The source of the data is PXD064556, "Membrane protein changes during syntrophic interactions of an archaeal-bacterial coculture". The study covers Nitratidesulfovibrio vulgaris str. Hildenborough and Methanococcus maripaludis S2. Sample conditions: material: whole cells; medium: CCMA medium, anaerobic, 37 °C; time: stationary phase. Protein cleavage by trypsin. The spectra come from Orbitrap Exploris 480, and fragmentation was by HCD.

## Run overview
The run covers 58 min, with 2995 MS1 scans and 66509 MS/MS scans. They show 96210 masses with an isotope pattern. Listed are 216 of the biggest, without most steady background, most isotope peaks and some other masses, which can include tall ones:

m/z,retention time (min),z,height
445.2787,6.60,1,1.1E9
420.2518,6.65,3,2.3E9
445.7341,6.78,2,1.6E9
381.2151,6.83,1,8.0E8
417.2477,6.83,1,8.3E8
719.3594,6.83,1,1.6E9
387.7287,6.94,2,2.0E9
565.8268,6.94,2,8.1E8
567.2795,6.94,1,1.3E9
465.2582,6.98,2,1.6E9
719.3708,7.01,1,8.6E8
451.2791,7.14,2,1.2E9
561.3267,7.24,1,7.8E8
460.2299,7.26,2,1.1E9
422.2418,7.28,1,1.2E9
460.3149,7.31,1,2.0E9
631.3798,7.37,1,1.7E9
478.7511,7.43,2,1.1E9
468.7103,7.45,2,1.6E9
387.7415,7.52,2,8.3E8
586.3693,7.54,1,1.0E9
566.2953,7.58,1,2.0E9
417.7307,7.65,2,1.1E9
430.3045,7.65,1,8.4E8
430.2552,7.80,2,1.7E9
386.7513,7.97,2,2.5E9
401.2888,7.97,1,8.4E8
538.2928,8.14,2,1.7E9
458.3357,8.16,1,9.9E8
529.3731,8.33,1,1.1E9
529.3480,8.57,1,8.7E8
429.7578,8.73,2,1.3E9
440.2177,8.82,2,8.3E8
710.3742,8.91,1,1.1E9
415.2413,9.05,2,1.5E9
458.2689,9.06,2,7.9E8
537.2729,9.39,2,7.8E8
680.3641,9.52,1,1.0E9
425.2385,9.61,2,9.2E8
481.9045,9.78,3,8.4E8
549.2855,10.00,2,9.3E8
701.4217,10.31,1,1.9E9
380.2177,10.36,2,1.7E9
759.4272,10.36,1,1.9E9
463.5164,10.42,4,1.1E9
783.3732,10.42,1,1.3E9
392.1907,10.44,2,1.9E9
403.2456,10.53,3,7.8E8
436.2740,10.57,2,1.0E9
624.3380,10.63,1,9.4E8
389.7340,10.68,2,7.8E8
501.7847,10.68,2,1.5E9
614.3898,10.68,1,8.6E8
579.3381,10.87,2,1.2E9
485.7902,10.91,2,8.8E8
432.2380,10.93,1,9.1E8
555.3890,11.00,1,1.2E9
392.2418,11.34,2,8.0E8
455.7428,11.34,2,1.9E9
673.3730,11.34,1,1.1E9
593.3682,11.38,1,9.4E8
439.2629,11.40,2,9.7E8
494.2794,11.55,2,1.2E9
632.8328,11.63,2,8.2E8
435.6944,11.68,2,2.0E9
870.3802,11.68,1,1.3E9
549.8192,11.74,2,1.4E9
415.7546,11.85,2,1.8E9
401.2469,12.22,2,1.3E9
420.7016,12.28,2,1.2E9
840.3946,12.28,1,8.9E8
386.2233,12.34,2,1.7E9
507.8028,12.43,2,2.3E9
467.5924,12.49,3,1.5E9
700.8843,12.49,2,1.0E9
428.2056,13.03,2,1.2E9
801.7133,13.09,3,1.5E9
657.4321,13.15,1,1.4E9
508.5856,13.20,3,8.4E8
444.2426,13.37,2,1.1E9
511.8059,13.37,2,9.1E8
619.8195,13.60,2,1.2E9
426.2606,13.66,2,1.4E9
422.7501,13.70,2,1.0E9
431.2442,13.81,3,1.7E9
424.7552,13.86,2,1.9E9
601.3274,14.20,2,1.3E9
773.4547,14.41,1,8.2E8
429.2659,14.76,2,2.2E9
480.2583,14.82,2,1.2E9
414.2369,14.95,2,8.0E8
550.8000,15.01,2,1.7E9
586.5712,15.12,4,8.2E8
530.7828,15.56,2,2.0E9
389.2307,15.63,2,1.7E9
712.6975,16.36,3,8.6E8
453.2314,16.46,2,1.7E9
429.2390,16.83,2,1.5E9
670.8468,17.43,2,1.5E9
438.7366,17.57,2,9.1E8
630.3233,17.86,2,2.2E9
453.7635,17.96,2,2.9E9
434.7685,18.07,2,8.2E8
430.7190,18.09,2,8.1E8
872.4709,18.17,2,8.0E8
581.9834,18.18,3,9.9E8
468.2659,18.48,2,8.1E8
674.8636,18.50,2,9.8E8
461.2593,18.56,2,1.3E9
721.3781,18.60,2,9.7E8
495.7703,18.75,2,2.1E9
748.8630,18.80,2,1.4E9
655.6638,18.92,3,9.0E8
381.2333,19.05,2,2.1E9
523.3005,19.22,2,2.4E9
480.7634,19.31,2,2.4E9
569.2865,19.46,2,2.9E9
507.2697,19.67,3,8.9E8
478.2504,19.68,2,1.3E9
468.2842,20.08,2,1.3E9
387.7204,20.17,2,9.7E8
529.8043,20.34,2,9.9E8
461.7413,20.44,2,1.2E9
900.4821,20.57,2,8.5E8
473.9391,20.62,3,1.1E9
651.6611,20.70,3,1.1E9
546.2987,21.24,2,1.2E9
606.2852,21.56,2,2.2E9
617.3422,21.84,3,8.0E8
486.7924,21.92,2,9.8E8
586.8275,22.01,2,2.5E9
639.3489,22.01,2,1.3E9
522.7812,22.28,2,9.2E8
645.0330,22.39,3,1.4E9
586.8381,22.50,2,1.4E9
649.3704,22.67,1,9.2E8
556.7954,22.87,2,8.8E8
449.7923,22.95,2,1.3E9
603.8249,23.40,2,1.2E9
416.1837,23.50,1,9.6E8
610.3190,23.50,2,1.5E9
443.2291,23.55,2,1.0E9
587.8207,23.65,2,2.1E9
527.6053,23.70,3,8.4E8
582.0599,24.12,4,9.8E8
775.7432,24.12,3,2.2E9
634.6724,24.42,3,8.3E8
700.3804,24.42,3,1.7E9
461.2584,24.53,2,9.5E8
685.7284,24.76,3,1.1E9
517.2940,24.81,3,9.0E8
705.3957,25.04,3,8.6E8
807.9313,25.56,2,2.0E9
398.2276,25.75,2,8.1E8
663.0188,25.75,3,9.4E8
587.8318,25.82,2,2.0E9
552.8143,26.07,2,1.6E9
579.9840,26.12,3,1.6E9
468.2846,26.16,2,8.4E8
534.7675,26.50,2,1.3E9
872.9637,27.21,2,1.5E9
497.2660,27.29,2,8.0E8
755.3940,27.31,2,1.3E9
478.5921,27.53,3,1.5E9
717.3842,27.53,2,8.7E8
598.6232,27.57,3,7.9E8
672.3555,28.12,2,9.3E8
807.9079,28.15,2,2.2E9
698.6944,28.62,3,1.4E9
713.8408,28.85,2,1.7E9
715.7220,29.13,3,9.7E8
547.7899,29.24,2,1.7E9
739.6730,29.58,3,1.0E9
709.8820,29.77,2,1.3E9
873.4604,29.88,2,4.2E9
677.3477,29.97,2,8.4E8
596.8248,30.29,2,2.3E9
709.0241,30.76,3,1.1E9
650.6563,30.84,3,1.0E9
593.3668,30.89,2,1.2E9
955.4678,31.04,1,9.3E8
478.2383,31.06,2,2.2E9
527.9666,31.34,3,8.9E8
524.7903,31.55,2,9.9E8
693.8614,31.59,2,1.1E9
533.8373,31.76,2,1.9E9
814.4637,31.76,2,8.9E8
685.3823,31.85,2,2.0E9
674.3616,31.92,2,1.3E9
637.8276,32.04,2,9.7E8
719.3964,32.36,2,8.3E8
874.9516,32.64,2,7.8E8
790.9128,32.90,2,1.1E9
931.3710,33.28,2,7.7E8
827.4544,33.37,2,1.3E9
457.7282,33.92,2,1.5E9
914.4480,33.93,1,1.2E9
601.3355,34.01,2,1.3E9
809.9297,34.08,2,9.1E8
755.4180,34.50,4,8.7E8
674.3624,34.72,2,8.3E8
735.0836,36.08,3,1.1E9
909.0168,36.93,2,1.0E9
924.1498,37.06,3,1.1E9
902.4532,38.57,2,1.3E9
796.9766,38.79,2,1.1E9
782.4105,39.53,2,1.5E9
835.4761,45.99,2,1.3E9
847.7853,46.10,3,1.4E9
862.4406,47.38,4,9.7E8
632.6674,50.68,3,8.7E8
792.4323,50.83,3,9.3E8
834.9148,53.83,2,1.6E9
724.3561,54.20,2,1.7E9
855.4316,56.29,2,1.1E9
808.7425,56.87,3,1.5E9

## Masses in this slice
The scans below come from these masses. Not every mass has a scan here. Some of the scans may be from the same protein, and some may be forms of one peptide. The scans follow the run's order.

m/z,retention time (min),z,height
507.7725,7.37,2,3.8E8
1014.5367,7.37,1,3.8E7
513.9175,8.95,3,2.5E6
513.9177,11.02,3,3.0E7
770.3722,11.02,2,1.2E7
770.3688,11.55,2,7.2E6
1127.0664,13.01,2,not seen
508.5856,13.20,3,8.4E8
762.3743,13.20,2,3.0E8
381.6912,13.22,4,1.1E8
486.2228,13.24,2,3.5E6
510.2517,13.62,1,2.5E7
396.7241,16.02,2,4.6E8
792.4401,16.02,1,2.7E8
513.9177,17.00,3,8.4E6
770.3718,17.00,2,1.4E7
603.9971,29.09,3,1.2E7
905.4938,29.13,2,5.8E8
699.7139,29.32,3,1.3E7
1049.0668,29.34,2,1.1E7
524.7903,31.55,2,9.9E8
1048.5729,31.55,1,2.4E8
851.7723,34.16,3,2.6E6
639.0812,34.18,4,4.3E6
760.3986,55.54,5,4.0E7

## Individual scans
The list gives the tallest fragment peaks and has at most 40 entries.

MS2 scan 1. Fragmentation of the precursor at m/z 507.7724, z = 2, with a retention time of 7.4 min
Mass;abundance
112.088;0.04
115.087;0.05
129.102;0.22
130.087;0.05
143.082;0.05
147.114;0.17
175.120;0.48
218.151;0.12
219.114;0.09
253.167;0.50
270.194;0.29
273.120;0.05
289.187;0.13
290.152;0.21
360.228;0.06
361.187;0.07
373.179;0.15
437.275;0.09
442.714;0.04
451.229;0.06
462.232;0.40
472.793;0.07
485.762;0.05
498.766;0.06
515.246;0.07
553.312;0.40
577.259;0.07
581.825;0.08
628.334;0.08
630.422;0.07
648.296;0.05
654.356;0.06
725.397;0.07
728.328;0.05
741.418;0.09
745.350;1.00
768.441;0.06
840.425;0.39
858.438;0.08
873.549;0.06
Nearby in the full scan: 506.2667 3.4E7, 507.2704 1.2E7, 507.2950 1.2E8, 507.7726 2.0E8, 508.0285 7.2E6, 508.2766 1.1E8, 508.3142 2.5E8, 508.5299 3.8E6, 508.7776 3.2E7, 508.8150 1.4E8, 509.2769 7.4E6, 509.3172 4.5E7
Marked peaks:
ion	m/z
imm R-NH3	112.088
y(1)	175.120
b(2)-NH3	253.167
b(2)	270.194
y(2)-NH3	273.120
y(3)	361.187
y(7)++	373.179
y(8)-NH3++	442.714
y(8)++	451.229
y(4)	462.232
parent-H2O++	498.766
b(5)	553.312
y(5)	577.259
y(6)	648.296
b(6)	654.356
b(7)	725.397
y(7)-NH3	728.328
y(7)	745.350
b(8)	840.425
Best hit: LRPADTADR, very strong
Protein: MTH1175-like domain family protein (DVU_2108, Q72A89, Nitratidesulfovibrio vulgaris)
Probably co-isolated: AADKEILKK, charge 2, m/z 508.31; its peaks: b(2) 143.082, y(1) 147.114, b(5) 515.246, b(6) 628.334, y(5) 630.422, b(7) 741.418, y(7) 873.549

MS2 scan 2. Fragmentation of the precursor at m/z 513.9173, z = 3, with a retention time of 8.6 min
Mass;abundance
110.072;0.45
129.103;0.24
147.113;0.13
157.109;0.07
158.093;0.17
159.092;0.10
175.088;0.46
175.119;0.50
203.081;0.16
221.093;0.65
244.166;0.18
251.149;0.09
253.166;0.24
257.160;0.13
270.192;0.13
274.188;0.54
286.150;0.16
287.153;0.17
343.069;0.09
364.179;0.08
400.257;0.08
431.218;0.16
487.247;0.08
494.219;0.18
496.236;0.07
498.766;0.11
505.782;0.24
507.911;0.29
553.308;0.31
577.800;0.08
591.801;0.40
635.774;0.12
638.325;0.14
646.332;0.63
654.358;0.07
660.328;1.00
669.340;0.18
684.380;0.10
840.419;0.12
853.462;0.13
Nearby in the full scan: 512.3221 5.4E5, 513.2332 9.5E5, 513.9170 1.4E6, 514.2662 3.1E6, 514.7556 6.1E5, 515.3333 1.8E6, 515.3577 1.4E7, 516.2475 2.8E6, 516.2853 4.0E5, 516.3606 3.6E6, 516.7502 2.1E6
Compared with scan 1, the neutral mass is about 525.20 Da heavier. Shared peaks include that scan's b(2), b(5), b(6) and b(8). Moved by the same mass, divided by the ion's charge: scan 1's y(7)++ to 635.774 (y(11)++ here).
Marked peaks:
ion	m/z
imm H	110.072
imm W	159.092
b(3)-H2O++	175.119
y(1)-H2O	203.081
y(1)	221.093
b(2)-NH3	253.166
b(2)	270.192
internal RE	286.150
y(8)++	494.219
b(9)++	498.766
parent-H2O+++	507.911
b(5)	553.308
b(11)++	591.801
y(11)++	635.774
b(6)	654.358
b(12)++	660.328
b(8)	840.419
Best hit: LRPADTADREGHW[Oxidation], strong
Protein: MTH1175-like domain family protein (DVU_2108, Q72A89, Nitratidesulfovibrio vulgaris)

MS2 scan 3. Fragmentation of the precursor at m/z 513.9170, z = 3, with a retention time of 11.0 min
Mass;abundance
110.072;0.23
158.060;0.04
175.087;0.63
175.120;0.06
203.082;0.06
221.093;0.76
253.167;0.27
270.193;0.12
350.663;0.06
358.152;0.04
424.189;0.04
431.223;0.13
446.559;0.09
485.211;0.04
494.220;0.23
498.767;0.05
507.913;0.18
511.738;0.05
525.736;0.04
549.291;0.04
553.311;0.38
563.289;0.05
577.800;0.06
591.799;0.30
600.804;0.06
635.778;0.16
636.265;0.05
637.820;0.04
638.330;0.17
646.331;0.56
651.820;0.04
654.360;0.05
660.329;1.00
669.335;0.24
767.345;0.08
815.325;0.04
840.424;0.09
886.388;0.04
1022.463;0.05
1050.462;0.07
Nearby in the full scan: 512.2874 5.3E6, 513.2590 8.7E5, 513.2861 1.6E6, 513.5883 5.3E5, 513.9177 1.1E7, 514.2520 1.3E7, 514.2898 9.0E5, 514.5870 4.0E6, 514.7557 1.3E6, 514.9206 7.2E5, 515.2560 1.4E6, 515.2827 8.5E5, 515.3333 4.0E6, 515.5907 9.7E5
The same precursor as scan 2, but 2 min later. Shared peaks include scan 2's b(6), b(8), b(9)++, b(11)++, b(12)++, y(1), y(8)++ and y(11)++.
Marked peaks:
ion	m/z
imm H	110.072
b(3)-H2O++	175.120
y(1)-H2O	203.082
y(1)	221.093
b(2)-NH3	253.167
b(2)	270.193
y(5)++	350.663
y(2)	358.152
y(11)+++	424.189
y(8)-H2O++	485.211
y(8)++	494.220
b(9)++	498.767
parent-H2O+++	507.913
b(5)	553.311
b(10)++	563.289
b(11)++	591.799
y(11)++	635.778
b(12)-NH3++	651.820
b(6)	654.360
b(12)++	660.329
b(8)	840.424
y(7)	886.388
Best hit: LRPADTADREGHW[Oxidation], strong
Protein: MTH1175-like domain family protein (DVU_2108, Q72A89, Nitratidesulfovibrio vulgaris)

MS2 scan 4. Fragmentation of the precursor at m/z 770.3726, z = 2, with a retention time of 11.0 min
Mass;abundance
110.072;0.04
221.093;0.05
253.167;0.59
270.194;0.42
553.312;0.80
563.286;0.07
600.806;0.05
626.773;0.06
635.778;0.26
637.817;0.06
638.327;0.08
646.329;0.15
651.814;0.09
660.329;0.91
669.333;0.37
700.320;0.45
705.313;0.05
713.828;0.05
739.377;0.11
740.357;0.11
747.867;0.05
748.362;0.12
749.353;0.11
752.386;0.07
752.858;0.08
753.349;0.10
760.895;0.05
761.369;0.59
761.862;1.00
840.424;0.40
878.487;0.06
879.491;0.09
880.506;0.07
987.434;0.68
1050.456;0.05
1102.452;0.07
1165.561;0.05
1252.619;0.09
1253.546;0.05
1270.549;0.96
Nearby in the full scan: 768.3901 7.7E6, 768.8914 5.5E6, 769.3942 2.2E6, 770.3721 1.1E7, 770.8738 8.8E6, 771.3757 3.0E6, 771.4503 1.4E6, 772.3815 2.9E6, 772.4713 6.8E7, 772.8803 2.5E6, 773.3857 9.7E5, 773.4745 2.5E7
Same neutral mass as scan 2, in a different charge state, but 2 min later. Shared peaks include that scan's b(2), b(5), b(8), b(12)++, y(1) and y(11)++.
Marked peaks:
ion	m/z
imm H	110.072
y(1)	221.093
b(2)-NH3	253.167
b(2)	270.194
b(5)	553.312
b(10)++	563.286
y(11)-H2O++	626.773
y(11)++	635.778
b(12)-NH3++	651.814
b(12)++	660.329
y(5)	700.320
y(12)-NH3++	705.313
y(12)++	713.828
parent-H2O++	761.369
parent-NH3++	761.862
b(8)	840.424
y(8)	987.434
y(9)	1102.452
b(11)-NH3	1165.561
y(11)	1270.549
Best hit: LRPADTADREGHW[Oxidation], moderate
Protein: MTH1175-like domain family protein (DVU_2108, Q72A89, Nitratidesulfovibrio vulgaris), if the peptide is right

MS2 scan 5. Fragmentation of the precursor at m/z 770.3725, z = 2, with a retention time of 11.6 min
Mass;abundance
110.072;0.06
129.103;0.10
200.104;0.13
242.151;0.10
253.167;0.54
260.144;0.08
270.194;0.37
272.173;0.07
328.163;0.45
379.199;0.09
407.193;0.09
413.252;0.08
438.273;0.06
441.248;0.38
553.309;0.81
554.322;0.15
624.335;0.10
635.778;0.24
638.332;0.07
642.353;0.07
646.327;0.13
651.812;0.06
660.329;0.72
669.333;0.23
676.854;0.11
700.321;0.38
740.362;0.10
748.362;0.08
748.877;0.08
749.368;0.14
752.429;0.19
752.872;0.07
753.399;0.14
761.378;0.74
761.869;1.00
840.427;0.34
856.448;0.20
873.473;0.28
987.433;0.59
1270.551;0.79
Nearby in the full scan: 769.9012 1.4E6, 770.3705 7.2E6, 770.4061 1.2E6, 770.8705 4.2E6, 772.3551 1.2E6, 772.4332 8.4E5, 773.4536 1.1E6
Marked peaks:
ion	m/z
imm H	110.072
b(2)-NH3	253.167
b(2)	270.194
b(5)	553.309
y(11)++	635.778
b(12)-NH3++	651.812
b(12)++	660.329
y(5)	700.321
b(8)	840.427
y(8)	987.433
y(11)	1270.551
Best hit: LRPADTADREGHW[Oxidation], weak
Protein: MTH1175-like domain family protein (DVU_2108, Q72A89, Nitratidesulfovibrio vulgaris), if the peptide is right

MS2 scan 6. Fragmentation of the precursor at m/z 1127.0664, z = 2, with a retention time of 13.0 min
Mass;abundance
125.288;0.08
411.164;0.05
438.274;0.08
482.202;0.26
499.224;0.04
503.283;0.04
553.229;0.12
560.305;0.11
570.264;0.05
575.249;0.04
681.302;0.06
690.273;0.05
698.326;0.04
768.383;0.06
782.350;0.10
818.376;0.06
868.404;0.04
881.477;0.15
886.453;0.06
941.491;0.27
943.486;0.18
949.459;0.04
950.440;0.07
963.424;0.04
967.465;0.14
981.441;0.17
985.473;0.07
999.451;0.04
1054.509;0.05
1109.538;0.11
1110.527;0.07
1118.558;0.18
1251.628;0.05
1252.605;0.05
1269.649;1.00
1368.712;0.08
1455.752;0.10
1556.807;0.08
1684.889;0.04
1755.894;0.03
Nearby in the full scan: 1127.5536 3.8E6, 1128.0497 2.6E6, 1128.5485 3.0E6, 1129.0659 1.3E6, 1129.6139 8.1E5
Marked peaks: no assignments
Best hit: unknown

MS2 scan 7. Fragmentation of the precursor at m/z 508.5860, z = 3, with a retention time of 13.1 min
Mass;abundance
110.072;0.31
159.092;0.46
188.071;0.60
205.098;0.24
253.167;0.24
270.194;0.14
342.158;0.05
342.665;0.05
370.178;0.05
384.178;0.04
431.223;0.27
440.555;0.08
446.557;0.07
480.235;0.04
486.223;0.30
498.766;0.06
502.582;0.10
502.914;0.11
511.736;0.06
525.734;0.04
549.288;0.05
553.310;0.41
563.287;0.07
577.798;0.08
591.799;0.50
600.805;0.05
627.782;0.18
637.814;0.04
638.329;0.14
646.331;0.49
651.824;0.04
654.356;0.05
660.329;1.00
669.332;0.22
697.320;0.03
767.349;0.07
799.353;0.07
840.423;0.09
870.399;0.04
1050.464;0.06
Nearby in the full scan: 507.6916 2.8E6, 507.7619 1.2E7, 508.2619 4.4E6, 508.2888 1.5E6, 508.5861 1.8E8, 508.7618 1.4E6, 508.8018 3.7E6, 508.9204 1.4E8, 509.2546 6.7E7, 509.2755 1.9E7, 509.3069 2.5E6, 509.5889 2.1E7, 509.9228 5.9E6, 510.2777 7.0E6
Relative to scan 3, this peptide measures about 15.99 Da lighter. Recurring here: scan 3's b(2), b(5), b(6), b(8), b(9)++, b(10)++, b(11)++ and b(12)++. Moved by the same mass, divided by the ion's charge: that scan's y(1) to 205.098, y(2) to 342.158, y(5)++ to 342.665, y(8)++ to 486.223, y(11)++ to 627.782.
Marked peaks:
ion	m/z
imm H	110.072
imm W	159.092
y(1)	205.098
b(2)-NH3	253.167
b(2)	270.194
y(2)	342.158
y(5)++	342.665
internal REGH	480.235
y(8)++	486.223
b(9)++	498.766
parent-H2O+++	502.582
parent-NH3+++	502.914
b(5)	553.310
b(10)++	563.287
b(11)++	591.799
y(11)++	627.782
b(6)	654.356
b(12)++	660.329
y(12)-NH3++	697.320
y(6)	799.353
b(8)	840.423
Best hit: LRPADTADREGHW, very strong
Protein: MTH1175-like domain family protein (DVU_2108, Q72A89, Nitratidesulfovibrio vulgaris)

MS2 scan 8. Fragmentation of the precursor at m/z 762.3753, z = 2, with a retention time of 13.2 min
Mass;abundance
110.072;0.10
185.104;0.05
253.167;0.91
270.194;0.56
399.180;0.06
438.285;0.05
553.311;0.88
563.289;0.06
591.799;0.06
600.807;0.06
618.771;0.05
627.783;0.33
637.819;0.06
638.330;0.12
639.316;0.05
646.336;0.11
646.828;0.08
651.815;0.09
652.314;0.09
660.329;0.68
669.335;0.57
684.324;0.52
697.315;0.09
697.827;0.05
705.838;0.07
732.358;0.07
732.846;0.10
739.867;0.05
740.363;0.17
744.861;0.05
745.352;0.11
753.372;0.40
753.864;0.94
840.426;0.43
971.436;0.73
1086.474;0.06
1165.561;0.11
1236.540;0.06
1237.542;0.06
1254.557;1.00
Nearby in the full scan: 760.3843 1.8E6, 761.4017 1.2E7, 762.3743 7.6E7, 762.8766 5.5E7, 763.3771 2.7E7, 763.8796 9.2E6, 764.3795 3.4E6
The same neutral mass as scan 7, in a different charge state and at about the same time. The peaks in common include scan 7's b(2), b(5), b(8), b(10)++, b(11)++, b(12)++ and y(11)++.
Marked peaks:
ion	m/z
imm H	110.072
b(2)-NH3	253.167
b(2)	270.194
y(3)	399.180
b(4)	438.285
b(5)	553.311
b(10)++	563.289
b(11)++	591.799
y(11)-H2O++	618.771
y(11)++	627.783
b(12)-NH3++	651.815
b(12)-NH3++ iso1	652.314
b(12)++	660.329
y(5)	684.324
y(12)-NH3++	697.315
y(12)++	705.838
parent-H2O++	753.372
parent-NH3++	753.864
b(8)	840.426
y(8)	971.436
y(9)	1086.474
b(11)-NH3	1165.561
y(11)-H2O	1236.540
y(11)-H2O iso1	1237.542
y(11)	1254.557
Best hit: LRPADTADREGHW, very strong
Protein: MTH1175-like domain family protein (DVU_2108, Q72A89, Nitratidesulfovibrio vulgaris)

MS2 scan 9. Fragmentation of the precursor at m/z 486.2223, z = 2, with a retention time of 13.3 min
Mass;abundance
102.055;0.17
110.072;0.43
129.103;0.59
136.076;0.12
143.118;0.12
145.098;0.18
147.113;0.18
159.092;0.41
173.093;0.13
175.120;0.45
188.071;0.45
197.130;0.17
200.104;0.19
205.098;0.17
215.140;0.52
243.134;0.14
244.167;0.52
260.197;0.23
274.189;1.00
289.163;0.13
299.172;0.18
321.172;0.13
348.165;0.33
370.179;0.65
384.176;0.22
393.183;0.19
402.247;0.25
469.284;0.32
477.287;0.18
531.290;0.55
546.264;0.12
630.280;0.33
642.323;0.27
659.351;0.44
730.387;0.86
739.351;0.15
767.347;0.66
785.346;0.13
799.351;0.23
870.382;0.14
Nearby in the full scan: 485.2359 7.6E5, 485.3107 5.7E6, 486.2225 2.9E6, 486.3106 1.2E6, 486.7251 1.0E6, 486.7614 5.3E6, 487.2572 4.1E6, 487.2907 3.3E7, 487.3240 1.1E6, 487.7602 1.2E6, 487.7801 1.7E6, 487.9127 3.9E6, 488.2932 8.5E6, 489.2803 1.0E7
Compared with scan 7, the neutral mass is about 552.31 Da lighter. Shared peaks include that scan's y(1) and y(6). Moved by the same mass, divided by the ion's charge: scan 7's b(12)++ to 384.176 (b(7)++ here).
Marked peaks:
ion	m/z
imm E	102.055
imm H	110.072
a(2)	145.098
imm W	159.092
b(2)	173.093
y(1)	205.098
b(7)++	384.176
b(6)	630.280
a(7)	739.351
b(7)	767.347
y(6)	799.351
y(7)	870.382
Best hit: TADREGHW, strong
Protein: MTH1175-like domain family protein (DVU_2108, Q72A89, Nitratidesulfovibrio vulgaris)

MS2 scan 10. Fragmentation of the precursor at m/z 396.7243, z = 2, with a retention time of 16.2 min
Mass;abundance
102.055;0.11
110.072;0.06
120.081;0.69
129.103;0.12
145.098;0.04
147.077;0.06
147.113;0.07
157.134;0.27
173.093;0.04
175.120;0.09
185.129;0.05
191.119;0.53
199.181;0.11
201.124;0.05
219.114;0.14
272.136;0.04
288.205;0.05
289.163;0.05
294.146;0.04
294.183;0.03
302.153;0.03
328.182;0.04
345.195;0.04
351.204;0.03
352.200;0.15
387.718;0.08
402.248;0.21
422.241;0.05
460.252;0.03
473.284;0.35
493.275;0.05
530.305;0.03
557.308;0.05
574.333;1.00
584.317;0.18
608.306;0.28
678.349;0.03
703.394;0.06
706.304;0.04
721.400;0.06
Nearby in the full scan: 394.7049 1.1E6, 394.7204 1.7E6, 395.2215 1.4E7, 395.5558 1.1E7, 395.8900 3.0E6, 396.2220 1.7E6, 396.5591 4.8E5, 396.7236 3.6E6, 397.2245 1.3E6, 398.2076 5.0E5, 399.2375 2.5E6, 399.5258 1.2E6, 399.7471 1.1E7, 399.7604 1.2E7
Marked peaks:
ion	m/z
imm F	120.081
internal TA-CO	145.098
internal AL-CO	157.134
internal TA	173.093
y(1)	175.120
internal AL	185.129
a(2)	191.119
b(2)	219.114
y(2)-NH3	272.136
y(2)	289.163
b(3)-H2O	302.153
y(6)-H2O++	352.200
parent-H2O++	387.718
y(3)	402.248
y(4)	473.284
y(5)-NH3	557.308
y(5)	574.333
y(6)-H2O	703.394
y(6)	721.400
Best hit: AFTALNR, very strong
Protein: MTH1175-like domain family protein (DVU_2108, Q72A89, Nitratidesulfovibrio vulgaris)

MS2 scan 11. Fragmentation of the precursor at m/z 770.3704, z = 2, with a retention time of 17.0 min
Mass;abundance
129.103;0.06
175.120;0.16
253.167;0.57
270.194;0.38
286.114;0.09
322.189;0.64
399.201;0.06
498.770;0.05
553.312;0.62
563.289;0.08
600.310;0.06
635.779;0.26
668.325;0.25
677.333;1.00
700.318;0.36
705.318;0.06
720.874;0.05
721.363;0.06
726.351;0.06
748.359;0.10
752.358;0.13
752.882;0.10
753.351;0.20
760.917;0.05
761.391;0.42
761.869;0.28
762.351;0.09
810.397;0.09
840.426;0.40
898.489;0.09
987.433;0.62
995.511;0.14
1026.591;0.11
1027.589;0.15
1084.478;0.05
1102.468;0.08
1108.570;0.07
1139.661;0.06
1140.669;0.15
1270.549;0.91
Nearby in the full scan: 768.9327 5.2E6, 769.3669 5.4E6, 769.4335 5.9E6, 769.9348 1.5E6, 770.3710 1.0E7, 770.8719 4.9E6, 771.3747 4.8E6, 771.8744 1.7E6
The same neutral mass as scan 3, in a different charge state, but 6 min later. A modification may sit on another residue here, which would move the fragments between the two sites. Shared peaks include that scan's b(2), b(5), b(8), b(9)++, b(10)++ and y(11)++.
Marked peaks:
ion	m/z
b(2)-NH3	253.167
b(2)	270.194
b(9)++	498.770
b(5)	553.312
b(10)++	563.289
y(11)++	635.779
b(12)++	668.325
y(5)	700.318
y(12)-NH3++	705.318
b(8)	840.426
y(8)	987.433
y(9)	1102.468
y(11)	1270.549
Best hit: LRPADTADREGH[Oxidation]W, moderate
Protein: MTH1175-like domain family protein (DVU_2108, Q72A89, Nitratidesulfovibrio vulgaris), if the peptide is right

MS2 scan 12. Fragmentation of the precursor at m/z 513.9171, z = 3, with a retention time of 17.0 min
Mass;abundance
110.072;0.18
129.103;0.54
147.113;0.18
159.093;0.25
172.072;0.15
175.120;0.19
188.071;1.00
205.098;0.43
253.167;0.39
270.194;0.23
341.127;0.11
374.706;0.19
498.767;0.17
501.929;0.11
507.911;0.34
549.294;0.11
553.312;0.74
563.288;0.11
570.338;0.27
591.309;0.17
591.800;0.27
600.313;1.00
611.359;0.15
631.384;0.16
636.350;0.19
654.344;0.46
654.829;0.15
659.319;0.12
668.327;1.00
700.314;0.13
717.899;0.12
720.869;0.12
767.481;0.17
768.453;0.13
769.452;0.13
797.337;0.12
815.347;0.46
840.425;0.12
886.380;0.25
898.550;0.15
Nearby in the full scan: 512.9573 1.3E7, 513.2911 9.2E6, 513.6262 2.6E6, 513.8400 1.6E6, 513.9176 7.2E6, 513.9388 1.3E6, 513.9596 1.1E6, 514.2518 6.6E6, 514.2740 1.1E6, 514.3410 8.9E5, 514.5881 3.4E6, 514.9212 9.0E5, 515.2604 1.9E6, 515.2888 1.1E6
The same precursor as scan 3, but 6 min later. A modification may sit on another residue here, which would move the fragments between the two sites. Recurring here: that scan's b(2), b(5), b(8), b(9)++, b(10)++, b(11)++ and y(7).
Marked peaks:
ion	m/z
imm H	110.072
imm W	159.093
b(3)-H2O++	175.120
y(1)	205.098
b(2)-NH3	253.167
b(2)	270.194
b(9)++	498.767
parent-H2O+++	507.911
b(5)	553.312
b(10)++	563.288
b(11)++	591.800
b(6)-H2O	636.350
b(12)-H2O++	659.319
b(12)++	668.327
y(5)	700.314
y(6)-H2O	797.337
y(6)	815.347
b(8)	840.425
y(7)	886.380
Best hit: LRPADTADREGH[Oxidation]W, strong
Protein: MTH1175-like domain family protein (DVU_2108, Q72A89, Nitratidesulfovibrio vulgaris)

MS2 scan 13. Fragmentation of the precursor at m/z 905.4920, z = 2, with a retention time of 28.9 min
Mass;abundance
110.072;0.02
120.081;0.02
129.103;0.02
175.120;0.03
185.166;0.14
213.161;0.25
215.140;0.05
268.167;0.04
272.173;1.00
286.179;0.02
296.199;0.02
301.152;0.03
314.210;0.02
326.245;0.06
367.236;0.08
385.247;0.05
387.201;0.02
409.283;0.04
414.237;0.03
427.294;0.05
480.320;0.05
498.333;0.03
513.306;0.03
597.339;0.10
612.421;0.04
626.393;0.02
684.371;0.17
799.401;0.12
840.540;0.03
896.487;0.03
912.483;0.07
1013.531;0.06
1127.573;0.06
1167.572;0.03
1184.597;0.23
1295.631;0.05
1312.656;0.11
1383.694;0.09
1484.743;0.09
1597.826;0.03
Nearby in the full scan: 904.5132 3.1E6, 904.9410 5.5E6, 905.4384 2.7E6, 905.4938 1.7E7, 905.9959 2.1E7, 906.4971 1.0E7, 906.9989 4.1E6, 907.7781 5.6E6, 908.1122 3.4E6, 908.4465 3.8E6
Marked peaks:
ion	m/z
y(1)	175.120
a(2)	185.166
b(2)	213.161
internal IT	215.140
internal ITA-H2O	268.167
y(2)	272.173
internal ITA	286.179
internal VIT-H2O	296.199
internal TAQ	301.152
internal VIT	314.210
b(3)	326.245
internal VITA	385.247
y(3)	387.201
b(4)-H2O	409.283
internal ITAQ	414.237
b(4)	427.294
b(5)-H2O	480.320
b(5)	498.333
y(5)	597.339
b(6)	626.393
y(6)	684.371
y(7)	799.401
parent-H2O++	896.487
y(8)	912.483
y(9)	1013.531
y(10)	1127.573
y(11)-NH3	1167.572
y(11)	1184.597
y(12)-NH3	1295.631
y(12)	1312.656
y(13)	1383.694
y(14)	1484.743
y(15)	1597.826
Best hit: IVITAQGNTLDSPLDPR, very strong
Protein: MTH1175-like domain family protein (DVU_2108, Q72A89, Nitratidesulfovibrio vulgaris)

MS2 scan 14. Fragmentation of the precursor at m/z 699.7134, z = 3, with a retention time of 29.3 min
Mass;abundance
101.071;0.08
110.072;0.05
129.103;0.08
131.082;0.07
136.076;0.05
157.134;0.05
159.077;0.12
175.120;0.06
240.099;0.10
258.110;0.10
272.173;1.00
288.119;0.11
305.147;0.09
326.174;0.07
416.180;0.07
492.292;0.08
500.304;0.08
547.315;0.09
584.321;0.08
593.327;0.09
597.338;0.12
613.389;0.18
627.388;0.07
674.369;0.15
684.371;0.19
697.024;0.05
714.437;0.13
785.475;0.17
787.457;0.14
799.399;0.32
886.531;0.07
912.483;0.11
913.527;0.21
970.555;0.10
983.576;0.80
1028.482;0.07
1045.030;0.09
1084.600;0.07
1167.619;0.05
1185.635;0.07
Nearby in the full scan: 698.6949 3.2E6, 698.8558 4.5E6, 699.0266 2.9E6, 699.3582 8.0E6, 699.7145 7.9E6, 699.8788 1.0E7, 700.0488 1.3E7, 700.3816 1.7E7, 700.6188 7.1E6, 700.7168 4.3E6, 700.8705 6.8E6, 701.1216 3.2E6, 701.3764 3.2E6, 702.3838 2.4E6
Compared with scan 13, the neutral mass is about 287.15 Da heavier. Shared peaks include scan 13's y(1), y(2), y(5), y(6), y(7) and y(8). Moved by the same mass: scan 13's b(2) to 500.304 (b(4) here), b(3) to 613.389 (b(5) here), b(4) to 714.437 (b(6) here), b(5) to 785.475 (b(7) here), b(6) to 913.527 (b(8) here).
Marked peaks:
ion	m/z
imm Q	101.071
y(1)	175.120
y(2)	272.173
internal PLD	326.174
b(4)	500.304
b(11)-H2O++	584.321
b(11)++	593.327
y(5)	597.338
b(5)	613.389
y(6)	684.371
b(6)	714.437
b(7)	785.475
y(7)	799.399
y(8)	912.483
b(8)	913.527
b(9)	970.555
b(10)	1084.600
Best hit: MRIVITAQGNTLDSPLDPR, very strong
Protein: MTH1175-like domain family protein (DVU_2108, Q72A89, Nitratidesulfovibrio vulgaris)

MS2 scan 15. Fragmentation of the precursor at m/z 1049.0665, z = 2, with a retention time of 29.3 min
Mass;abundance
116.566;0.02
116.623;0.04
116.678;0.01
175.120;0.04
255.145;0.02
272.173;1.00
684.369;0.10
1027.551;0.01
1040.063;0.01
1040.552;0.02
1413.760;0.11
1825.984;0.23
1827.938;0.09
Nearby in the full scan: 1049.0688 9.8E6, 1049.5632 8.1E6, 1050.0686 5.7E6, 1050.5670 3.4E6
Same neutral mass as scan 14, at another charge and at about the same time. The peaks in common include scan 14's y(1), y(2) and y(6).
Marked peaks:
ion	m/z
y(1)	175.120
y(2)-NH3	255.145
y(2)	272.173
y(6)	684.369
parent-H2O++	1040.063
parent-NH3++	1040.552
b(13)	1413.760
Best hit: MRIVITAQGNTLDSPLDPR, weak
Protein: MTH1175-like domain family protein (DVU_2108, Q72A89, Nitratidesulfovibrio vulgaris), if the peptide is right

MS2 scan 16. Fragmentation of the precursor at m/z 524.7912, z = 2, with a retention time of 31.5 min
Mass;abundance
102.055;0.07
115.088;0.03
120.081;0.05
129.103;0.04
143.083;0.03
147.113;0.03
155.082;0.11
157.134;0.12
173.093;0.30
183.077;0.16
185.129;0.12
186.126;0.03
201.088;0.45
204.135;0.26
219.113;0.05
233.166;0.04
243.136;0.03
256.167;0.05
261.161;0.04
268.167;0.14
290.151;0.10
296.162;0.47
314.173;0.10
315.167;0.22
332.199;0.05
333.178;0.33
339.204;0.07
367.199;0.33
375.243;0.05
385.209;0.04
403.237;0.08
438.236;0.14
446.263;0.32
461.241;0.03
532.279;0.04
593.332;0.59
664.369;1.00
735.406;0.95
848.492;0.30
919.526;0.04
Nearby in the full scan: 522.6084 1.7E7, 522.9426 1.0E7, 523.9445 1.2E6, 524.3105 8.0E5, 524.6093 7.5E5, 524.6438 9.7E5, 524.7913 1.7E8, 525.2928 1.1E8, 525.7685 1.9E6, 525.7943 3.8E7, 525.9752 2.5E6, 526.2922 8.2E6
Marked peaks:
ion	m/z
a(1)	102.055
internal AA-CO	115.088
imm F	120.081
y(1)-H2O	129.103
internal AA	143.083
y(1)	147.113
internal AL-CO	157.134
a(2)	173.093
b(2)-H2O	183.077
internal AL	185.129
y(2)-H2O	186.126
b(2)	201.088
y(2)	204.135
internal AF	219.113
internal FI-CO	233.166
internal IE	243.136
internal ALA	256.167
internal FI	261.161
internal AAF	290.151
b(3)-H2O	296.162
b(3)	314.173
y(3)-H2O	315.167
internal AFI	332.199
y(3)	333.178
b(4)-H2O	367.199
b(4)	385.209
internal LAAF	403.237
b(5)-H2O	438.236
y(4)	446.263
internal AFIE	461.241
y(5)	593.332
y(6)	664.369
y(7)	735.406
y(8)	848.492
y(9)	919.526
Best hit: EALAAFIEGK, very strong
Protein: MTH1175-like domain family protein (DVU_2108, Q72A89, Nitratidesulfovibrio vulgaris)

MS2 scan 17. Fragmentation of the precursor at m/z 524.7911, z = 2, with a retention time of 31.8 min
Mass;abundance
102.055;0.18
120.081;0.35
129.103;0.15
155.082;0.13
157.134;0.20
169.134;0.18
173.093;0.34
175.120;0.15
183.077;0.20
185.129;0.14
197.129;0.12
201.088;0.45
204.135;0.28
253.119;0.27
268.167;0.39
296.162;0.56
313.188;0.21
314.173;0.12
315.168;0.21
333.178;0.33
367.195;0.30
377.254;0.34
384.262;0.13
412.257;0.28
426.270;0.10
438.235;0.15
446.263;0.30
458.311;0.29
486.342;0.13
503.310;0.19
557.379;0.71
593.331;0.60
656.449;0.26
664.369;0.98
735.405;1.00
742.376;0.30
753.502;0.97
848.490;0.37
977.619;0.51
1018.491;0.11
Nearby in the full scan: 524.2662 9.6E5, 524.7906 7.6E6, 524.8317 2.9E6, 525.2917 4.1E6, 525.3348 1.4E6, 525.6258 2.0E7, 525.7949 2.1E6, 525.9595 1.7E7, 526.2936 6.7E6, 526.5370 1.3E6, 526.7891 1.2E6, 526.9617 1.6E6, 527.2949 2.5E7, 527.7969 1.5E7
Same precursor as scan 16 and at about the same time. The peaks in common include scan 16's b(3), y(2), y(3), y(4), y(5), y(6), y(7) and y(8).
Marked peaks:
ion	m/z
a(1)	102.055
imm F	120.081
y(1)-H2O	129.103
internal AL-CO	157.134
a(2)	173.093
b(2)-H2O	183.077
internal AL	185.129
b(2)	201.088
y(2)	204.135
b(3)-H2O	296.162
b(3)	314.173
y(3)-H2O	315.168
y(3)	333.178
b(4)-H2O	367.195
b(5)-H2O	438.235
y(4)	446.263
y(5)	593.331
y(6)	664.369
y(7)	735.405
y(8)	848.490
Best hit: EALAAFIEGK, very strong
Protein: MTH1175-like domain family protein (DVU_2108, Q72A89, Nitratidesulfovibrio vulgaris)
Probably co-isolated: LREVEDFEVGLLR, charge 3, m/z 525.63; its peaks: y(1) 175.120, y(4) 458.311, y(5) 557.379, b(6) 742.376, b(8) 1018.491

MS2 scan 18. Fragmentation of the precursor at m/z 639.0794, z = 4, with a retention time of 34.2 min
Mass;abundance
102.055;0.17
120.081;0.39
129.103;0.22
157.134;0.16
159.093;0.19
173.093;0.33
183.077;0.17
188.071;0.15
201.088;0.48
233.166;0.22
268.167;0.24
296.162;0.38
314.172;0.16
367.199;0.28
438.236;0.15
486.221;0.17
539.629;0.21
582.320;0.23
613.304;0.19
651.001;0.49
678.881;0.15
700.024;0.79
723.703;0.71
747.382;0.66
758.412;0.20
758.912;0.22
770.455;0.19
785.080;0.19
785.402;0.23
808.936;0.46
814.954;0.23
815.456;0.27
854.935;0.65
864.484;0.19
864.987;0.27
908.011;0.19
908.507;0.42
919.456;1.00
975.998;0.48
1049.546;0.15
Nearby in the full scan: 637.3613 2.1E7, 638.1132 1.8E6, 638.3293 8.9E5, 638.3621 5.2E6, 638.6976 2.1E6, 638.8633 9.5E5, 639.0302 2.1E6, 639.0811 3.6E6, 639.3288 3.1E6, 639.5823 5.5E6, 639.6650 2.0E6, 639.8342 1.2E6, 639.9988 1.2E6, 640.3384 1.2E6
Marked peaks:
ion	m/z
a(1)	102.055
imm F	120.081
imm W	159.093
a(2)	173.093
b(2)-H2O	183.077
b(2)	201.088
b(3)-H2O	296.162
b(3)	314.172
b(4)-H2O	367.199
b(5)-H2O	438.236
y(8)++	486.221
y(16)+++	613.304
y(17)+++	651.001
y(18)+++	700.024
y(19)+++	723.703
y(20)+++	747.382
y(21)+++	785.080
y(15)++	854.935
y(16)++	919.456
y(17)++	975.998
Best hit: EALAAFIEGKLRPADTADREGHW, strong
Protein: MTH1175-like domain family protein (DVU_2108, Q72A89, Nitratidesulfovibrio vulgaris)

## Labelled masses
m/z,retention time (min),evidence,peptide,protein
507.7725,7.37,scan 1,LRPADTADR,MTH1175-like domain family protein (Q72A89)
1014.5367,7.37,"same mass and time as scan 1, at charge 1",LRPADTADR,MTH1175-like domain family protein (Q72A89)
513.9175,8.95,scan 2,LRPADTADREGHW[Oxidation],MTH1175-like domain family protein (Q72A89)
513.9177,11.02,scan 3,LRPADTADREGHW[Oxidation],MTH1175-like domain family protein (Q72A89)
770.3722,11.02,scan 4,LRPADTADREGHW[Oxidation] (uncertain),"MTH1175-like domain family protein (Q72A89), if the peptide is right"
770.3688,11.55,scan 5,LRPADTADREGHW[Oxidation] (only a guess),"MTH1175-like domain family protein (Q72A89), if the peptide is right"
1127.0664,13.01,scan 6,unlabelled,-
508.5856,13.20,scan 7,LRPADTADREGHW,MTH1175-like domain family protein (Q72A89)
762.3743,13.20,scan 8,LRPADTADREGHW,MTH1175-like domain family protein (Q72A89)
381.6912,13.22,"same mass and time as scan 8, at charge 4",LRPADTADREGHW,MTH1175-like domain family protein (Q72A89)
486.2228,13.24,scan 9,TADREGHW,MTH1175-like domain family protein (Q72A89)
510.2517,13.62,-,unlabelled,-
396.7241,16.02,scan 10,AFTALNR,MTH1175-like domain family protein (Q72A89)
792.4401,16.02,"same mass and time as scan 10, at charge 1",AFTALNR,MTH1175-like domain family protein (Q72A89)
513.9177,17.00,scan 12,LRPADTADREGH[Oxidation]W,MTH1175-like domain family protein (Q72A89)
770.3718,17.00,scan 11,LRPADTADREGH[Oxidation]W (uncertain),"MTH1175-like domain family protein (Q72A89), if the peptide is right"
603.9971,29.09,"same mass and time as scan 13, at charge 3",IVITAQGNTLDSPLDPR,MTH1175-like domain family protein (Q72A89)
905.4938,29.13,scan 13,IVITAQGNTLDSPLDPR,MTH1175-like domain family protein (Q72A89)
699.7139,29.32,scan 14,MRIVITAQGNTLDSPLDPR,MTH1175-like domain family protein (Q72A89)
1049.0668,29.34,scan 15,MRIVITAQGNTLDSPLDPR (uncertain),"MTH1175-like domain family protein (Q72A89), if the peptide is right"
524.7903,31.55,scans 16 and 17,EALAAFIEGK,MTH1175-like domain family protein (Q72A89)
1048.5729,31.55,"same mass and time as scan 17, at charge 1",EALAAFIEGK,MTH1175-like domain family protein (Q72A89)
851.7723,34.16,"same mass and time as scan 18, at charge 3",EALAAFIEGKLRPADTADREGHW,MTH1175-like domain family protein (Q72A89)
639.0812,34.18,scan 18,EALAAFIEGKLRPADTADREGHW,MTH1175-like domain family protein (Q72A89)
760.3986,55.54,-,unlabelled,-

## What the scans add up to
- Scans 1, 2, 3, 7, 8, 9, 10, 12, 13, 14, 16, 17 and 18: 8 peptides of MTH1175-like domain family protein (DVU_2108, Q72A89, Nitratidesulfovibrio vulgaris). These scans cover residues 1-19, 76-82 and 97-119 of its 119 residues. Scans 4, 5, 11 and 15 may belong here too.